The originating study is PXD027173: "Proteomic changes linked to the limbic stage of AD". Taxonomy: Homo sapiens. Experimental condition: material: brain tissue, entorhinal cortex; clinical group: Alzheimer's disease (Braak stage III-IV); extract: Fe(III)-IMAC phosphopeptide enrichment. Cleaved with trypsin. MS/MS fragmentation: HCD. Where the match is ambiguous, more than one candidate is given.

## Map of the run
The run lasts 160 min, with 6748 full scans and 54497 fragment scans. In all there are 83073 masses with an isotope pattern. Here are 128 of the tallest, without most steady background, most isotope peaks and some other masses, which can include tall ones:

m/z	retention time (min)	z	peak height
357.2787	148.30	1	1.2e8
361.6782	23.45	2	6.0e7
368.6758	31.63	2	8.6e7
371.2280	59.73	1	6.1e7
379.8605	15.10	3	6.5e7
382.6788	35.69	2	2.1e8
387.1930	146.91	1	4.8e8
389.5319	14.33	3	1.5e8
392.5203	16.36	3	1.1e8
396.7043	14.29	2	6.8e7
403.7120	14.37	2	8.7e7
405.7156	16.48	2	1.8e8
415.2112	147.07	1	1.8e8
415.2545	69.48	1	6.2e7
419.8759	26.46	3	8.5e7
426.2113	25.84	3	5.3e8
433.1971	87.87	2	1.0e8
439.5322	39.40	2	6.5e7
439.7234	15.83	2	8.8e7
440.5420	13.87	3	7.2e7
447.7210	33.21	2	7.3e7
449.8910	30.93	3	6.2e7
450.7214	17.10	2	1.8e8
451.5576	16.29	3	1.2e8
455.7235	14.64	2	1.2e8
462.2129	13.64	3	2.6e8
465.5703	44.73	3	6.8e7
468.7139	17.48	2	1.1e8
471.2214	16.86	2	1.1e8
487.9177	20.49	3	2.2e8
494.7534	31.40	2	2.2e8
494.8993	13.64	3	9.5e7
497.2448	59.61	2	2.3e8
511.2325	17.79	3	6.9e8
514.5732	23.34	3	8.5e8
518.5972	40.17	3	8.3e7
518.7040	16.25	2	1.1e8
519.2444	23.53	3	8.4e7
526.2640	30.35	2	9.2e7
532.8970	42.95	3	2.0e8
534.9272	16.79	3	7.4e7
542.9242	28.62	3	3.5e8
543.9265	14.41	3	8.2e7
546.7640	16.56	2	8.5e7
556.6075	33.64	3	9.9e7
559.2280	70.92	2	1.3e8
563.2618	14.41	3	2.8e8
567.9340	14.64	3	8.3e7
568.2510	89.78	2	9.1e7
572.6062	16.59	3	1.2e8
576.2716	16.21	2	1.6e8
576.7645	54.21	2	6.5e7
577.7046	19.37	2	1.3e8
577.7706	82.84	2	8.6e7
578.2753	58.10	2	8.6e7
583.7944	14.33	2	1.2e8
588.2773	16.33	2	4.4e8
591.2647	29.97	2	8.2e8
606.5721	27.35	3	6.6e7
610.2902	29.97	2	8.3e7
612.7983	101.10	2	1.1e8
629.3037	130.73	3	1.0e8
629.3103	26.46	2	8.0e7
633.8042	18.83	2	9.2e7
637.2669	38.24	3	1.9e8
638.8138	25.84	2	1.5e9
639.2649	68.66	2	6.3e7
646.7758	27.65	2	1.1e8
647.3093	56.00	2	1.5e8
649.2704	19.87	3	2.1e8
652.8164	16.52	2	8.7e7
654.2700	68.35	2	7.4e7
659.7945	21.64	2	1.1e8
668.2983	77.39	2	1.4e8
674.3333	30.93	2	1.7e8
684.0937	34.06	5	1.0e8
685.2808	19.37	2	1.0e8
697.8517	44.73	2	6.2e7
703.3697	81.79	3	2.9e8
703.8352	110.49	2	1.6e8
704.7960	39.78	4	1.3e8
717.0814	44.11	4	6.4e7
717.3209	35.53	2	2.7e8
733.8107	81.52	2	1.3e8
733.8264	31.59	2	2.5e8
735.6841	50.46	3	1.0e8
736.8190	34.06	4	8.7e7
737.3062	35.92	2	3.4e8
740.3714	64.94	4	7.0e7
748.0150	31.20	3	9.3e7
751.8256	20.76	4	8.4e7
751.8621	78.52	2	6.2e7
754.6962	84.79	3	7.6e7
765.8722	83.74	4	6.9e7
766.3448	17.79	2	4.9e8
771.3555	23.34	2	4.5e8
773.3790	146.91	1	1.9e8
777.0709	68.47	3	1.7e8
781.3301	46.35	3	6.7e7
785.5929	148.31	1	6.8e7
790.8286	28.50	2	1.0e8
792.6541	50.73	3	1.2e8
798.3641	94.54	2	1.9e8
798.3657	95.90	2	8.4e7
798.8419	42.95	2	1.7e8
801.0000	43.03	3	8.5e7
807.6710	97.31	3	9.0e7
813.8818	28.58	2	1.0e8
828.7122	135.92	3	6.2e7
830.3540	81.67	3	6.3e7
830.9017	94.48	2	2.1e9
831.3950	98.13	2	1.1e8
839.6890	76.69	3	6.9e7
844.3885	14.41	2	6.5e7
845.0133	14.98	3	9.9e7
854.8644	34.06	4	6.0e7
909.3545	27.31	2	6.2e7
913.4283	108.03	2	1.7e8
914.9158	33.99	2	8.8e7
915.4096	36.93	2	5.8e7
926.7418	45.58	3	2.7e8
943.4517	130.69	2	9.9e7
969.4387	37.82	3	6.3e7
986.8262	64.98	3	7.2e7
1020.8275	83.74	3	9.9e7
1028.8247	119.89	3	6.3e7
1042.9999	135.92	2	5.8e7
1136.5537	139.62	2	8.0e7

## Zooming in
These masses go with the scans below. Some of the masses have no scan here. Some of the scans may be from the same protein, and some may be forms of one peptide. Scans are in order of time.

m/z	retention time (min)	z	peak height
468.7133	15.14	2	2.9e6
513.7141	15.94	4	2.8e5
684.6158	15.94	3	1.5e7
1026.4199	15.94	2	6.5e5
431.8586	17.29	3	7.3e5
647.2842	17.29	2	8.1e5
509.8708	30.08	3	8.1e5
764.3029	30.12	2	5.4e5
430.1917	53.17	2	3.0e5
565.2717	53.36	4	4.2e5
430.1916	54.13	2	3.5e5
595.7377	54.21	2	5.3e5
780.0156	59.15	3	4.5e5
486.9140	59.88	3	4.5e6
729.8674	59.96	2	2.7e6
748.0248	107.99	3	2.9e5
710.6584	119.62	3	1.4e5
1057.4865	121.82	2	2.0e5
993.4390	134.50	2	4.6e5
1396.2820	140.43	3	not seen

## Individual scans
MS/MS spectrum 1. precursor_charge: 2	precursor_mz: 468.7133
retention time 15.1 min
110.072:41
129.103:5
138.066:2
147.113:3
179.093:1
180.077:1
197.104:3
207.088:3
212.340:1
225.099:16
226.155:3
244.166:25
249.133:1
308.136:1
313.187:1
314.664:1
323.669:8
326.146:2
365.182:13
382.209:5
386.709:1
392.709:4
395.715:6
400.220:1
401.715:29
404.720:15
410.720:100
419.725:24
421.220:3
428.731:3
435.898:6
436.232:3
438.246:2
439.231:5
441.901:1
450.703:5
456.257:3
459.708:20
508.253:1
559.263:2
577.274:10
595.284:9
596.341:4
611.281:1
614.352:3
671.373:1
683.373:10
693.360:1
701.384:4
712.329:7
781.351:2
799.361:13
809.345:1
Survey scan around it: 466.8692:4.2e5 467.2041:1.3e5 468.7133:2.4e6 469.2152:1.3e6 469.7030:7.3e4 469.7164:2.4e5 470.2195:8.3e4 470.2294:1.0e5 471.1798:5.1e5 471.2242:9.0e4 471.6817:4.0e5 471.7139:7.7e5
Peptide: HSTLSS[Phospho]PK (confidence 0.85) / HSTLS[Phospho]SPK (confidence 0.15)
From: Pleckstrin homology domain-containing family A member 5 (PLEKHA5, Q9HAU0)
Matched peaks (best match): y1 at 147.11, y2 at 244.17, y5 at 611.28, y6 at 712.33, y7 at 799.36, b2 at 225.10, b3 at 326.15, b4 at 439.23, y1-H2O at 129.10, y2-H2O at 226.16, y3-H3PO4 at 313.19, y4-H3PO4 at 400.22, y6-H3PO4 at 614.35, y7-H3PO4 at 701.38, y7-H2O at 781.35, b2-H2O at 207.09, b3-H2O at 308.14, b4-H2O at 421.22, b5-H2O at 508.25, b6-H3PO4 at 595.28, a2 at 197.10, p-H3PO4++ at 419.73, p-H2O++ at 459.71, imm. H at 110.07

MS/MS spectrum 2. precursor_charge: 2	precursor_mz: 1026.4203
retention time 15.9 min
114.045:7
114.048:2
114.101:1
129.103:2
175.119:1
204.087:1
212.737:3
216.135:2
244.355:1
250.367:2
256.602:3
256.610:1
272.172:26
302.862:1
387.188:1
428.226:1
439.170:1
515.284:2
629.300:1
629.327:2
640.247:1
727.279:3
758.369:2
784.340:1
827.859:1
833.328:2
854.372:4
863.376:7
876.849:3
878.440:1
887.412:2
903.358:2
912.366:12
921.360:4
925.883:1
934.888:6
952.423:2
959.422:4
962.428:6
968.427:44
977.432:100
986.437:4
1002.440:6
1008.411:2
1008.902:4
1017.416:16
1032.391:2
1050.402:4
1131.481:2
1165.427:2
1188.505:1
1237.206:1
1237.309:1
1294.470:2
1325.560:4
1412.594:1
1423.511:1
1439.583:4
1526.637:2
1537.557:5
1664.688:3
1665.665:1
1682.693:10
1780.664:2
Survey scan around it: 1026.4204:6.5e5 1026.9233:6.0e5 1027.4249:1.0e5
Peptide: IDASKNEEDEGHSNSS[Phospho]PR (confidence 0.98)
From: Heterogeneous nuclear ribonucleoprotein D0 (HNRNPD, Q14103)
Matched peaks: y1 at 175.12, y2 at 272.17, y3 at 439.17, y5 at 640.25, y6 at 727.28, y8 at 921.36, y9 at 1050.40, y10 at 1165.43, y11 at 1294.47, y12 at 1423.51, y13 at 1537.56, y14 at 1665.67, y14++ at 833.33, y15++ at 876.85, y16++ at 912.37, b4 at 387.19, b5 at 515.28, b6 at 629.33, b7 at 758.37, b8 at 887.41, b9 at 1002.44, b10 at 1131.48, b11 at 1188.51, b12 at 1325.56, b13 at 1412.59, b14 at 1526.64, b16 at 1780.66, y4-H3PO4 at 428.23, y6-H3PO4 at 629.30, y9-H3PO4 at 952.42, y9-H2O at 1032.39, y13-H3PO4 at 1439.58, y14-H3PO4++ at 784.34, y15-H3PO4++ at 827.86, y16-H3PO4++ at 863.38, b16-H3PO4 at 1682.69, p-H3PO4++ at 977.43, p-H2O++ at 1017.42, int. SK at 216.14

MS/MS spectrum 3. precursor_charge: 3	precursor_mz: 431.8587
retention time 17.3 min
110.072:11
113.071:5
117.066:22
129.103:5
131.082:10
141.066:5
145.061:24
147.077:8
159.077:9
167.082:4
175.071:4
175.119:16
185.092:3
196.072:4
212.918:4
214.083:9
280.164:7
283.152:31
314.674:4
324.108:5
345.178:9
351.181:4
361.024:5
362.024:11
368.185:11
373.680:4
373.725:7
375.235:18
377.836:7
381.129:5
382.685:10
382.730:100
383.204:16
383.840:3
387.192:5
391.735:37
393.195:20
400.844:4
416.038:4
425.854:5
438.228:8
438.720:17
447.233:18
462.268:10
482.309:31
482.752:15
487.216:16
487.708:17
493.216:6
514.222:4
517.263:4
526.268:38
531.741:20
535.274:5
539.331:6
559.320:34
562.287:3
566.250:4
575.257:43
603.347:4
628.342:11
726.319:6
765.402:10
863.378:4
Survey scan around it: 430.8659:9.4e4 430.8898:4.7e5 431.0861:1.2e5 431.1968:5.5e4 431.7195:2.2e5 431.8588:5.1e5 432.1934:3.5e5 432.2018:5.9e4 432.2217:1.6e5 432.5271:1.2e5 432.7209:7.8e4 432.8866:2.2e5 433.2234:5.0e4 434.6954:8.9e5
Peptide: GSSAQHS[Phospho]PSSLR (confidence 0.99)
From: Endonuclease/exonuclease/phosphatase family domain-containing protein 1 (EEPD1, Q7L9B9)
Matched peaks: y1 at 175.12, y3 at 375.24, y4 at 462.27, y5 at 559.32, y5++ at 280.16, y6 at 726.32, y7 at 863.38, y9++ at 531.74, y10++ at 575.26, y10+++ at 383.84, b2 at 145.06, y6-H3PO4 at 628.34, y6-H3PO4++ at 314.67, y7-H3PO4 at 765.40, y7-H3PO4++ at 383.20, y8-H3PO4++ at 447.23, y8-H2O++ at 487.22, y8-NH3++ at 487.71, y9-H3PO4++ at 482.75, y10-H3PO4++ at 526.27, y10-H2O++ at 566.25, b3-H2O at 214.08, a2 at 117.07, p-H2O+++ at 425.85, int. SA-CO at 131.08, int. SA-H2O at 141.07, int. SS-CO at 147.08, int. SA at 159.08, int. PS-H2O at 167.08, int. SS at 175.07, int. PS at 185.09, imm. H at 110.07

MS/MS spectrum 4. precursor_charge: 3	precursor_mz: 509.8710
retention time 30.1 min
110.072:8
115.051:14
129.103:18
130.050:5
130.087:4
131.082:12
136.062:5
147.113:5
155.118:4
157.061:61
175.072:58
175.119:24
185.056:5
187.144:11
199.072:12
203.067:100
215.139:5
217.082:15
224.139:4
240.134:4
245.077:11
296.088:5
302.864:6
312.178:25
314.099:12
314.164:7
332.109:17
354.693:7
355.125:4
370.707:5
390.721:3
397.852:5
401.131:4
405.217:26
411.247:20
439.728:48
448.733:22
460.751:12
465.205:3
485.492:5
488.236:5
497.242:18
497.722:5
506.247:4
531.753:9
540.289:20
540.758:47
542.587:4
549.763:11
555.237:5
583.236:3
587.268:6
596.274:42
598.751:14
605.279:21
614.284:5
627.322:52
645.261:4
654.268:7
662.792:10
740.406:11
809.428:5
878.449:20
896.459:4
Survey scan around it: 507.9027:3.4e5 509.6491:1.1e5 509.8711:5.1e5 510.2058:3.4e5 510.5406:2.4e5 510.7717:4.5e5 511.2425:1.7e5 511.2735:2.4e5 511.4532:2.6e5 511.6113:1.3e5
Peptide: SDESDSS[Phospho]LSEVHR (confidence 0.98)
From: Kinesin-like protein KIF21A (KIF21A, Q7Z4S6)
Matched peaks: y1 at 175.12, y2 at 312.18, y3 at 411.25, y4 at 540.29, y5 at 627.32, y5++ at 314.16, y6 at 740.41, y6++ at 370.71, y8++ at 497.72, y9++ at 555.24, y10++ at 598.75, b2 at 203.07, b3 at 332.11, y7-H3PO4 at 809.43, y7-H3PO4++ at 405.22, y8-H3PO4 at 896.46, y8-H3PO4++ at 448.73, y9-H3PO4++ at 506.25, y10-H3PO4++ at 549.76, y11-H3PO4++ at 614.28, y11-H2O++ at 654.27, b2-H2O at 185.06, b3-H2O at 314.10, b4-H2O at 401.13, a2 at 175.07, int. ES-H2O at 199.07, int. ES at 217.08, int. DE at 245.08, imm. H at 110.07

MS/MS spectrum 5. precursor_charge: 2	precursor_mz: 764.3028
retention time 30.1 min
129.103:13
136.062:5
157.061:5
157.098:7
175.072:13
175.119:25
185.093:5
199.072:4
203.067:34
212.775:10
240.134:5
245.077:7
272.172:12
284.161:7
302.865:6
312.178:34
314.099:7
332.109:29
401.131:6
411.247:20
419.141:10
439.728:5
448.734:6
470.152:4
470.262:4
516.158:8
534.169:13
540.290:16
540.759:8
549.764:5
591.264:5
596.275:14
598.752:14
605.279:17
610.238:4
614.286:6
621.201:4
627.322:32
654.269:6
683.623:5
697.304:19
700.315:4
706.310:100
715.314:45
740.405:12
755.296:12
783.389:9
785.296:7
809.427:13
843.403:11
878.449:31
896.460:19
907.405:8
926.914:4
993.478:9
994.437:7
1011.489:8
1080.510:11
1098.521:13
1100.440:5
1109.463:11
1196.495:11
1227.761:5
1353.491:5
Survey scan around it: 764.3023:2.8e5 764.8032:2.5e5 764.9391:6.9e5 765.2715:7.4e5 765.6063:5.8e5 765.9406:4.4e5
Same neutral mass as scan 4, in a different charge state and at about the same time. Recurring here: scan 4's b3, y1, y2, y3, y4, y5, y6 and y10++.
Peptide: SDESDSS[Phospho]LSEVHR (confidence 0.99)
From: Kinesin-like protein KIF21A (KIF21A, Q7Z4S6)
Matched peaks: y1 at 175.12, y2 at 312.18, y3 at 411.25, y4 at 540.29, y5 at 627.32, y6 at 740.41, y7 at 907.41, y8 at 994.44, y9 at 1109.46, y10 at 1196.50, y10++ at 598.75, b2 at 203.07, b3 at 332.11, b4 at 419.14, b5 at 534.17, b6 at 621.20, b12 at 1353.49, y7-H3PO4 at 809.43, y8-H3PO4 at 896.46, y8-H3PO4++ at 448.73, y9-H3PO4 at 1011.49, y10-H3PO4 at 1098.52, y10-H3PO4++ at 549.76, y11-H3PO4++ at 614.29, y11-H2O++ at 654.27, b3-H2O at 314.10, b4-H2O at 401.13, b5-H2O at 516.16, a2 at 175.07, p-H3PO4++ at 715.31, p-H2O++ at 755.30, int. DE at 245.08

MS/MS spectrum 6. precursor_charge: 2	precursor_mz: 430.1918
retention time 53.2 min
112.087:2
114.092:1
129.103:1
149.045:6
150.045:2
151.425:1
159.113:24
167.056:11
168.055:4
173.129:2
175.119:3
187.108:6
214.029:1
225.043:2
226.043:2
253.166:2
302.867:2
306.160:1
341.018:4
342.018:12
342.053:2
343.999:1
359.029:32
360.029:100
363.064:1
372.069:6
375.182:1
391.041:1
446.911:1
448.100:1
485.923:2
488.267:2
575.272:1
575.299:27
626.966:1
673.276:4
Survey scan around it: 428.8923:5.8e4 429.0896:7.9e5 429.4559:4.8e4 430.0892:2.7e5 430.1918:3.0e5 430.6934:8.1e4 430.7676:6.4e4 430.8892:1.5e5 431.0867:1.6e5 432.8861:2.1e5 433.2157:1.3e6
Peptide: SVSLS[Phospho]MR (confidence 0.75) / SVS[Phospho]LSMR (confidence 0.25)
From: BCL2/adenovirus E1B 19 kDa protein-interacting protein 3-like (BNIP3L, O60238)
Matched peaks (best match): y1 at 175.12, y2 at 306.16, y5 at 673.28, b2 at 187.11, y3-H3PO4 at 375.18, y4-H3PO4 at 488.27, y5-H3PO4 at 575.30, a2 at 159.11, imm. R-NH3 at 112.09

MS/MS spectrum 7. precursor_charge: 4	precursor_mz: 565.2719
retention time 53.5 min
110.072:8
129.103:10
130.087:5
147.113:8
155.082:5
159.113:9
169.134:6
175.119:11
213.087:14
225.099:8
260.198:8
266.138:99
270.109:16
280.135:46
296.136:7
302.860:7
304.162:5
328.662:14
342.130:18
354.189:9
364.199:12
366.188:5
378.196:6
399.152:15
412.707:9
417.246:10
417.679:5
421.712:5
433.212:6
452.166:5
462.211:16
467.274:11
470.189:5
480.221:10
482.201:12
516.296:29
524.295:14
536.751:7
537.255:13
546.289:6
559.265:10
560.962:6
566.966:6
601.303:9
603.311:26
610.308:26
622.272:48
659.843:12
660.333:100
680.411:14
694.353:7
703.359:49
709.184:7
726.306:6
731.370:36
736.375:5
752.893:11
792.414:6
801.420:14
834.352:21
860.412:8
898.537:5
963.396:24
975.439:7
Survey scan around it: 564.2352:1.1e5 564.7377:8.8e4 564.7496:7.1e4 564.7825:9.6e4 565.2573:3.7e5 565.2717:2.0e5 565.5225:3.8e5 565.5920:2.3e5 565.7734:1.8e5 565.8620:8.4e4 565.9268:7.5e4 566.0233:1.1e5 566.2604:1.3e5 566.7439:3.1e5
Peptide: HSAPS[Phospho]PPVSVGSEEHPHSVLK (confidence 0.98)
From: Purine-rich element-binding protein gamma (PURG, Q9UJV8)
Matched peaks: y1 at 147.11, y2 at 260.20, y6 at 680.41, y11++ at 610.31, y12++ at 659.84, y13++ at 703.36, y14++ at 752.89, y15++ at 801.42, y16+++ at 566.97, b2 at 225.10, b3 at 296.14, y1-H2O at 129.10, y1-NH3 at 130.09, y11-H2O++ at 601.30, y13-H2O++ at 694.35, y15-H2O++ at 792.41, b5-H3PO4 at 462.21, b6-H3PO4 at 559.27, b6-H3PO4++ at 280.14, b7-H3PO4++ at 328.66, b8-H3PO4++ at 378.20, b9-H3PO4++ at 421.71, imm. H at 110.07

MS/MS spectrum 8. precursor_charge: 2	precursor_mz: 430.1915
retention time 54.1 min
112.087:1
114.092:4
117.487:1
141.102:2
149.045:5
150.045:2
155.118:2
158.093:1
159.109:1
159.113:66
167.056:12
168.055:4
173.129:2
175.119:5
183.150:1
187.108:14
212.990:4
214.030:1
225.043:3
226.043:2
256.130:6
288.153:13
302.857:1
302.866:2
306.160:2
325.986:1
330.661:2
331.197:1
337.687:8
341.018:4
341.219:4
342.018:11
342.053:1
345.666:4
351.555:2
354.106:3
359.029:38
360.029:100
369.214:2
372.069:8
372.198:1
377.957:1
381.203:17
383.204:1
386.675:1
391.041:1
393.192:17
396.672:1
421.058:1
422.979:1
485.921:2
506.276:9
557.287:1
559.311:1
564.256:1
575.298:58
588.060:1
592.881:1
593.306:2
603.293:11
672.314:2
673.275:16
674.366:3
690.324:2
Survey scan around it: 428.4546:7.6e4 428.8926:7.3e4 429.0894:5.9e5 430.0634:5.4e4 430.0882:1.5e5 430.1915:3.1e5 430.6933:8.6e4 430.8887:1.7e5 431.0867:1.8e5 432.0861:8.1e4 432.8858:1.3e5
Peptide: SVS[Phospho]LSMR (confidence 0.99)
From: BCL2/adenovirus E1B 19 kDa protein-interacting protein 3-like (BNIP3L, O60238)
Matched peaks: y1 at 175.12, y2 at 306.16, y3 at 393.19, y4 at 506.28, y5 at 673.28, y6++ at 386.68, b2 at 187.11, b3 at 354.11, y1-NH3 at 158.09, y5-H3PO4 at 575.30, y5-H3PO4++ at 288.15, y6-H3PO4 at 674.37, y6-H3PO4++ at 337.69, b3-H3PO4 at 256.13, b4-H3PO4 at 369.21, a2 at 159.11, p-H3PO4++ at 381.20, imm. R-NH3 at 112.09

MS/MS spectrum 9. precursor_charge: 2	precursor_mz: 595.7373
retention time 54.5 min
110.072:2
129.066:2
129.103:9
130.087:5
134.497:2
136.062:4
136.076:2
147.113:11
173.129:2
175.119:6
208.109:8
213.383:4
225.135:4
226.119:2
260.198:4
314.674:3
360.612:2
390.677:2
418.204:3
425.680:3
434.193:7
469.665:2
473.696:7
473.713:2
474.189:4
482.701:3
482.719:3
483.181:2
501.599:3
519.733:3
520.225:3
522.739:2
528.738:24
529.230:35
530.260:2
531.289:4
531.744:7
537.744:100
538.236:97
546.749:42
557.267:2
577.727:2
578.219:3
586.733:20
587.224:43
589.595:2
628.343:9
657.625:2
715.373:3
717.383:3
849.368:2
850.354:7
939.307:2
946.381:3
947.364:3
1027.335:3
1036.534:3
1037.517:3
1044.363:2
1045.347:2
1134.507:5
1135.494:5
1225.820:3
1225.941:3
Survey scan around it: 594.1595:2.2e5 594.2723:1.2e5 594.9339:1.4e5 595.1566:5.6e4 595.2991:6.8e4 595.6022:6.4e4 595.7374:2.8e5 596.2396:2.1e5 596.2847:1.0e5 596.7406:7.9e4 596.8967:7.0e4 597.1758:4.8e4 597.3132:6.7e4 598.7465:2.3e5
Peptide: unknown

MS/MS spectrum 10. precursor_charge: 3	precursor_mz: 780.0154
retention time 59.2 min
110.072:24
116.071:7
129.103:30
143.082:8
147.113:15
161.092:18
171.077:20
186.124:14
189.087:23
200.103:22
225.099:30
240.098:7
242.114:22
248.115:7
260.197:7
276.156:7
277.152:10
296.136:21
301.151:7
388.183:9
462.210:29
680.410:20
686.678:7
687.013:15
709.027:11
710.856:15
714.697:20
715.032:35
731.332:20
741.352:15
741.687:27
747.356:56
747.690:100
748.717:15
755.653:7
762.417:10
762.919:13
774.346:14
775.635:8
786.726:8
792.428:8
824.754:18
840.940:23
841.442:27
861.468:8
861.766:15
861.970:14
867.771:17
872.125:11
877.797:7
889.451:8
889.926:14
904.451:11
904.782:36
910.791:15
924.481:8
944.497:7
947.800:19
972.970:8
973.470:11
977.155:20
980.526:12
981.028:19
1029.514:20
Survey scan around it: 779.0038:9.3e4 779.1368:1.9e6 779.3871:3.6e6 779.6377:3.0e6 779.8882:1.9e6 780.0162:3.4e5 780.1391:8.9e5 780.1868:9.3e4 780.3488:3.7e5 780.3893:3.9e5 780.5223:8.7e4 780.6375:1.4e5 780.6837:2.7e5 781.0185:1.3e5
Relative to scan 7, this peptide measures about 79.97 Da heavier. Shared peaks include scan 7's b2, b3, y1, y2 and y6.
Peptide: HSAPS[Phospho]PPVS[Phospho]VGSEEHPHSVLK (confidence 0.65) / HSAPS[Phospho]PPVSVGS[Phospho]EEHPHSVLK (confidence 0.25)
From: Purine-rich element-binding protein gamma (PURG, Q9UJV8)
Matched peaks (best match): y1 at 147.11, y2 at 260.20, y6 at 680.41, y16++ at 889.93, b2 at 225.10, b3 at 296.14, y1-H2O at 129.10, y16-H3PO4++ at 840.94, y18-H3PO4++ at 972.97, b5-H3PO4 at 462.21, p-H3PO4+++ at 747.36, p-NH3+++ at 774.35, imm. H at 110.07, p-H3PO4+++ isotope at 747.69, y16-H3PO4++ isotope at 841.44, y18-H3PO4++ isotope at 973.47

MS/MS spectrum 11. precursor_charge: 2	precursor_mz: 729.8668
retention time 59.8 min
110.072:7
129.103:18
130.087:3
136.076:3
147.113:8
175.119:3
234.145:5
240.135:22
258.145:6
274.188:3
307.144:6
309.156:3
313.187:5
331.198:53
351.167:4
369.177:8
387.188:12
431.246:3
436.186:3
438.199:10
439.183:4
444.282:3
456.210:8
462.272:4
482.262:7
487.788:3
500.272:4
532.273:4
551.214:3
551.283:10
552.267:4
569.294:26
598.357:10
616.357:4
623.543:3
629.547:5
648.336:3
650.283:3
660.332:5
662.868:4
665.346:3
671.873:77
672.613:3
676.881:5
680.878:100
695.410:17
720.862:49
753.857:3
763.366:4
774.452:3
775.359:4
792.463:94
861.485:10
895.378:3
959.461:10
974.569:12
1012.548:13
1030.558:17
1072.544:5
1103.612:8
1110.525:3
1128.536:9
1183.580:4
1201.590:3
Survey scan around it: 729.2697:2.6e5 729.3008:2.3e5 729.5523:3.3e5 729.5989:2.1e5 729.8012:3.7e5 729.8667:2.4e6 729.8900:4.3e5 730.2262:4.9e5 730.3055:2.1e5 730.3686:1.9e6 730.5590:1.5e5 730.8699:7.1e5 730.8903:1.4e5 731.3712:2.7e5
Peptide: EKELS[Phospho]PPPGLPSK (confidence 0.99)
From: Kinesin-like protein KIF21A (KIF21A, Q7Z4S6)
Matched peaks: y1 at 147.11, y2 at 234.15, y3 at 331.20, y4 at 444.28, y6 at 598.36, y7 at 695.41, y8 at 792.46, y9 at 959.46, y10 at 1072.54, y11 at 1201.59, y12++ at 665.35, b2 at 258.15, b3 at 387.19, b4 at 500.27, b10 at 1128.54, y1-H2O at 129.10, y1-NH3 at 130.09, y3-H2O at 313.19, y8-H2O at 774.45, y9-H3PO4 at 861.49, y9-H3PO4++ at 431.25, y10-H3PO4 at 974.57, y10-H3PO4++ at 487.79, y11-H3PO4 at 1103.61, y11-H2O at 1183.58, y12-H3PO4++ at 616.36, b2-H2O at 240.14, b3-H2O at 369.18, b4-H2O at 482.26, b5-H3PO4 at 569.29, b10-H3PO4 at 1030.56, b10-H2O at 1110.53, p-H3PO4++ at 680.88, p-H2O++ at 720.86, int. PPPGL at 462.27

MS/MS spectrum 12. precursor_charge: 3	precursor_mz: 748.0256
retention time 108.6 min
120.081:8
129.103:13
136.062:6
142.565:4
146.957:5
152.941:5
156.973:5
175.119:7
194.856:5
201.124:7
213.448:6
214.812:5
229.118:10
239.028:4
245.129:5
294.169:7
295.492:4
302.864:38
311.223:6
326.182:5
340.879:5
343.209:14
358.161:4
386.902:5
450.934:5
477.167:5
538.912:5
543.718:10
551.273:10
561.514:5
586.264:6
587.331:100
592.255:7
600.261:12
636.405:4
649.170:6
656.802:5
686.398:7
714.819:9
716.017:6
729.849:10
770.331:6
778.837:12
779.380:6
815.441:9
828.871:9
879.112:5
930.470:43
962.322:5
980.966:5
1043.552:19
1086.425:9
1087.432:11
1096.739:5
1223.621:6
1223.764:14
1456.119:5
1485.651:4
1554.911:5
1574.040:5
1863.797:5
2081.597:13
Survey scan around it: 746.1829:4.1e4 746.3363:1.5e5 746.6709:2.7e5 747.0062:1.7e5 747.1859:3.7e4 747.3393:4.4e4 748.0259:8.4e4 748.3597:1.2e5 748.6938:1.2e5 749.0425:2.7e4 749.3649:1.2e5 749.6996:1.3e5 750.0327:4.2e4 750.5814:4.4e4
Peptide: KKGSMS[Phospho]DSANILDEVPFPAR (confidence 0.30) / KKGS[Phospho]MSDSANILDEVPFPAR (confidence 0.30) / KKGSMSDS[Phospho]ANILDEVPFPAR (confidence 0.25)
From: Membrane protein MLC1 (MLC1, Q15049)
Matched peaks (best match): y1 at 175.12, y3 at 343.21, y5 at 587.33, y5++ at 294.17, y6 at 686.40, y7 at 815.44, y8 at 930.47, y9 at 1043.55, b2++ at 129.10, b10 at 1086.43, b10++ at 543.72, b11++ at 600.26, b12++ at 656.80, b14++ at 778.84, y3-NH3 at 326.18, b11-H3PO4++ at 551.27, b14-H3PO4++ at 729.85, b14-NH3++ at 770.33, b15-H3PO4++ at 779.38, int. LD-CO at 201.12, int. LD at 229.12, int. PF at 245.13, int. LDE at 358.16, imm. F at 120.08, b10 isotope at 1087.43

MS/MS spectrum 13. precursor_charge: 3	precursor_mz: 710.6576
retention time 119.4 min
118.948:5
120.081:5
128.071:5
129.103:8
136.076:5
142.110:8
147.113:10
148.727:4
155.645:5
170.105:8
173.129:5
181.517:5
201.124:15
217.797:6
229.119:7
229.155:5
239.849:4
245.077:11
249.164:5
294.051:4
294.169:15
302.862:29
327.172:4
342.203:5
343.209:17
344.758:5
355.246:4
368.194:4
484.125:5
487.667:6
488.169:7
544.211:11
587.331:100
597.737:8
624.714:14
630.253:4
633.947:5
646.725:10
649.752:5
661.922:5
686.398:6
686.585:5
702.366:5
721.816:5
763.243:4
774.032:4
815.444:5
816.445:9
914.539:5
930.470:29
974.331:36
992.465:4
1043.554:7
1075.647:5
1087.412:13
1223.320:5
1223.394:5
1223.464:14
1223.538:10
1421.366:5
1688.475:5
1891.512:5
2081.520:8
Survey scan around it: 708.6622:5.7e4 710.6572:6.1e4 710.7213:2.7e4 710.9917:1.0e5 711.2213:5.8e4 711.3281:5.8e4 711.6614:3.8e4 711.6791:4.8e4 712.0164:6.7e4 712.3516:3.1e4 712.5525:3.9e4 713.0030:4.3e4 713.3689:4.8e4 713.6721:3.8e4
Peptide: KGSM[Oxidation]S[Phospho]DSANILDEVPFPAR (confidence 0.30) / KGSM[Oxidation]SDS[Phospho]ANILDEVPFPAR (confidence 0.30) / KGS[Phospho]M[Oxidation]SDSANILDEVPFPAR (confidence 0.30)
From: Membrane protein MLC1 (MLC1, Q15049)
Matched peaks (best match): y3 at 343.21, y5 at 587.33, y5++ at 294.17, y6 at 686.40, y7 at 815.44, y8 at 930.47, y9 at 1043.55, b9 at 974.33, b9++ at 487.67, b10 at 1087.41, b10++ at 544.21, b12-NH3++ at 649.75, int. LD-CO at 201.12, int. LD at 229.12, int. DE at 245.08, int. ILD at 342.20, imm. F at 120.08, b9++ isotope at 488.17

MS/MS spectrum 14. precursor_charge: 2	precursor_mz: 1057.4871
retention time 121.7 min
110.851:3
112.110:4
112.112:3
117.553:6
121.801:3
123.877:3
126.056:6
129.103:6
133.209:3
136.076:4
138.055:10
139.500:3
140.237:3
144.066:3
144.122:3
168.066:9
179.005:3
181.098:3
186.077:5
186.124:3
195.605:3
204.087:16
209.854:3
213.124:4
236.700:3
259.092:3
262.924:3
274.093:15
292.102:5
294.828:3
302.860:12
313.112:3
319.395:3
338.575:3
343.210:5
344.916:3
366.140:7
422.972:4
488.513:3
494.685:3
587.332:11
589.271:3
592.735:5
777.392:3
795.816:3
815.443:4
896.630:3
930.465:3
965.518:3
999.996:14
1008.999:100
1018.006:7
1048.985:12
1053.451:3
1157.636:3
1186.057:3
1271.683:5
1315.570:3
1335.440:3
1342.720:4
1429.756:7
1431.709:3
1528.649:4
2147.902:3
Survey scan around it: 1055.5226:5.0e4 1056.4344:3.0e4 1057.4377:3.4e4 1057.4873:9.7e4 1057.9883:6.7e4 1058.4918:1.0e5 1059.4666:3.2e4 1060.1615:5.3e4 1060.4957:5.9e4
Peptide: KGSMS[Phospho]DSANILDEVPFPAR (confidence 0.35) / KGSMSDS[Phospho]ANILDEVPFPAR (confidence 0.35) / KGS[Phospho]MSDSANILDEVPFPAR (confidence 0.20)
From: Membrane protein MLC1 (MLC1, Q15049)
Matched peaks (best match): y3 at 343.21, y5 at 587.33, y7 at 815.44, y8 at 930.47, b2 at 186.12

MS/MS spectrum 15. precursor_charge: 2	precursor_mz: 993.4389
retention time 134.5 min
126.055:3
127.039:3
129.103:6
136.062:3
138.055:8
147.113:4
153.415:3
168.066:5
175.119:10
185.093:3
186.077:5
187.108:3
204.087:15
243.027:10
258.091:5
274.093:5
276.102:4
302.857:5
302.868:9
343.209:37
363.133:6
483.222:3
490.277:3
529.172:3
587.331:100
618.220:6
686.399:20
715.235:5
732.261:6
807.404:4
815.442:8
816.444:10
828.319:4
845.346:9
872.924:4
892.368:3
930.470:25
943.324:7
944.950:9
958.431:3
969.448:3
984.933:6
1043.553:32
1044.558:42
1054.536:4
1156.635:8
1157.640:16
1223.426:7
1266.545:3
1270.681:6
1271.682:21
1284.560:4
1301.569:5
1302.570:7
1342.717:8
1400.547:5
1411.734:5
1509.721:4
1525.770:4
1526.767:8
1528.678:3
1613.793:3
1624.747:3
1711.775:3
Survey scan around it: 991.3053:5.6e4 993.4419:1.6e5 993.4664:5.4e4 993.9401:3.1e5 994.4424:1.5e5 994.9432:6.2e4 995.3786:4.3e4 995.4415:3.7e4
Peptide: GSMSDS[Phospho]ANILDEVPFPAR (confidence 0.98)
From: Membrane protein MLC1 (MLC1, Q15049)
Matched peaks: y1 at 175.12, y3 at 343.21, y4 at 490.28, y5 at 587.33, y6 at 686.40, y7 at 815.44, y8 at 930.47, y9 at 1043.55, y10 at 1156.64, y11 at 1270.68, b3 at 276.10, b4 at 363.13, b9 at 943.32, y14-H3PO4 at 1525.77, b3-H2O at 258.09, b7-H3PO4 at 618.22, b8-H3PO4 at 732.26, b9-H3PO4 at 845.35, b10-H3PO4 at 958.43, b13-H3PO4 at 1301.57, p-NH3++ at 984.93, b13-H3PO4 isotope at 1302.57

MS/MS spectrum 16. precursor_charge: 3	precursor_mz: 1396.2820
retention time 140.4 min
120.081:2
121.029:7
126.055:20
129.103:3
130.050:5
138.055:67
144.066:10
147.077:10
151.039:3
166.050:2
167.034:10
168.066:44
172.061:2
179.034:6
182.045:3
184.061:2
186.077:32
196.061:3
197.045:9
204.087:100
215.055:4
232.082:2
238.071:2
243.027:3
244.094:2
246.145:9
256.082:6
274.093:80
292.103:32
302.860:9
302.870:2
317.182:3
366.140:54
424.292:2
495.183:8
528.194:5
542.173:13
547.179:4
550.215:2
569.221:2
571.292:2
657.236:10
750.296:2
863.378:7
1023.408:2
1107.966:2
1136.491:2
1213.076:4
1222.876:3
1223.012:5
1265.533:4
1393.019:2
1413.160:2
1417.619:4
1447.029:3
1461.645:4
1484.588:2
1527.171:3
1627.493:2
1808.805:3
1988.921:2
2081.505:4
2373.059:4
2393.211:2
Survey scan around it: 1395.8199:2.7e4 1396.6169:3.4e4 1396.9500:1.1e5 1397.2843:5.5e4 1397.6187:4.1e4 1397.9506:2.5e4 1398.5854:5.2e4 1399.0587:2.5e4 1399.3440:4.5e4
Peptide: ADDTFEALC[Carbamidomethyl]IEPFSS[Phospho]PPELPDVMKPQDSGSSANEQAVQ (confidence 0.65) / ADDTFEALC[Carbamidomethyl]IEPFS[Phospho]SPPELPDVMKPQDSGSSANEQAVQ (confidence 0.15) / another sequence or form (confidence 0.20)
From: Elongin-B (ELOB, Q15370), if the peptide is right
Matched peaks (best match): y1 at 147.08, y2 at 246.15, y3 at 317.18, y14 at 1417.62, y27++ at 1461.65, b5 at 550.22, b7 at 750.30, b8 at 863.38, b9 at 1023.41, b10 at 1136.49, b11 at 1265.53, y1-NH3 at 130.05, imm. F at 120.08

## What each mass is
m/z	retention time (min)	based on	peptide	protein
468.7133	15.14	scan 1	HSTLSS[Phospho]PK (site uncertain)	PLEKHA5
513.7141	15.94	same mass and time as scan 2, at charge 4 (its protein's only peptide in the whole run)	IDASKNEEDEGHSNSS[Phospho]PR	HNRNPD (rests on one peptide)
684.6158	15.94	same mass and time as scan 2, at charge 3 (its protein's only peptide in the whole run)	IDASKNEEDEGHSNSS[Phospho]PR	HNRNPD (rests on one peptide)
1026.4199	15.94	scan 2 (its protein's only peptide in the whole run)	IDASKNEEDEGHSNSS[Phospho]PR	HNRNPD (rests on one peptide)
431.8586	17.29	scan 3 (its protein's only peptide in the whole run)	GSSAQHS[Phospho]PSSLR	EEPD1 (rests on one peptide)
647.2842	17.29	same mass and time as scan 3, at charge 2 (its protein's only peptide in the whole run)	GSSAQHS[Phospho]PSSLR	EEPD1 (rests on one peptide)
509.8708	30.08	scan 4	SDESDSS[Phospho]LSEVHR	KIF21A
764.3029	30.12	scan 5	SDESDSS[Phospho]LSEVHR	KIF21A
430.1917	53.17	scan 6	SVSLS[Phospho]MR (site uncertain)	BNIP3L
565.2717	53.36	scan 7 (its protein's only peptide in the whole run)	HSAPS[Phospho]PPVSVGSEEHPHSVLK	PURG (rests on one peptide)
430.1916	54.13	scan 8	SVS[Phospho]LSMR	BNIP3L
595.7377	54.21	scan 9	not assigned	-
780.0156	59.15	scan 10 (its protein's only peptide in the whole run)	HSAPS[Phospho]PPVS[Phospho]VGSEEHPHSVLK (site uncertain)	PURG (rests on one peptide)
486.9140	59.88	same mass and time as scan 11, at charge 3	EKELS[Phospho]PPPGLPSK	KIF21A
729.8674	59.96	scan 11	EKELS[Phospho]PPPGLPSK	KIF21A
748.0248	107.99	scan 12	KKGSMS[Phospho]DSANILDEVPFPAR (site uncertain)	MLC1
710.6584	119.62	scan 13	KGSM[Oxidation]S[Phospho]DSANILDEVPFPAR (site uncertain)	MLC1
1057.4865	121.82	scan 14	KGSMS[Phospho]DSANILDEVPFPAR (site uncertain)	MLC1
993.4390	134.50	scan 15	GSMSDS[Phospho]ANILDEVPFPAR	MLC1
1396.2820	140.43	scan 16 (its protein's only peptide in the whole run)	ADDTFEALC[Carbamidomethyl]IEPFSS[Phospho]PPELPDVMKPQDSGSSANEQAVQ (uncertain)	ELOB, if the peptide is right (rests on one peptide)

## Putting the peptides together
- Scans 4, 5 and 11: 2 peptides of Kinesin-like protein KIF21A (KIF21A, Q7Z4S6). These scans cover residues 1208-1220 and 1304-1316 of its 1674 residues.
- Scans 12, 13, 14 and 15: 3 peptides of Membrane protein MLC1 (MLC1, Q15049). These scans cover residues 174-193 of its 377 residues.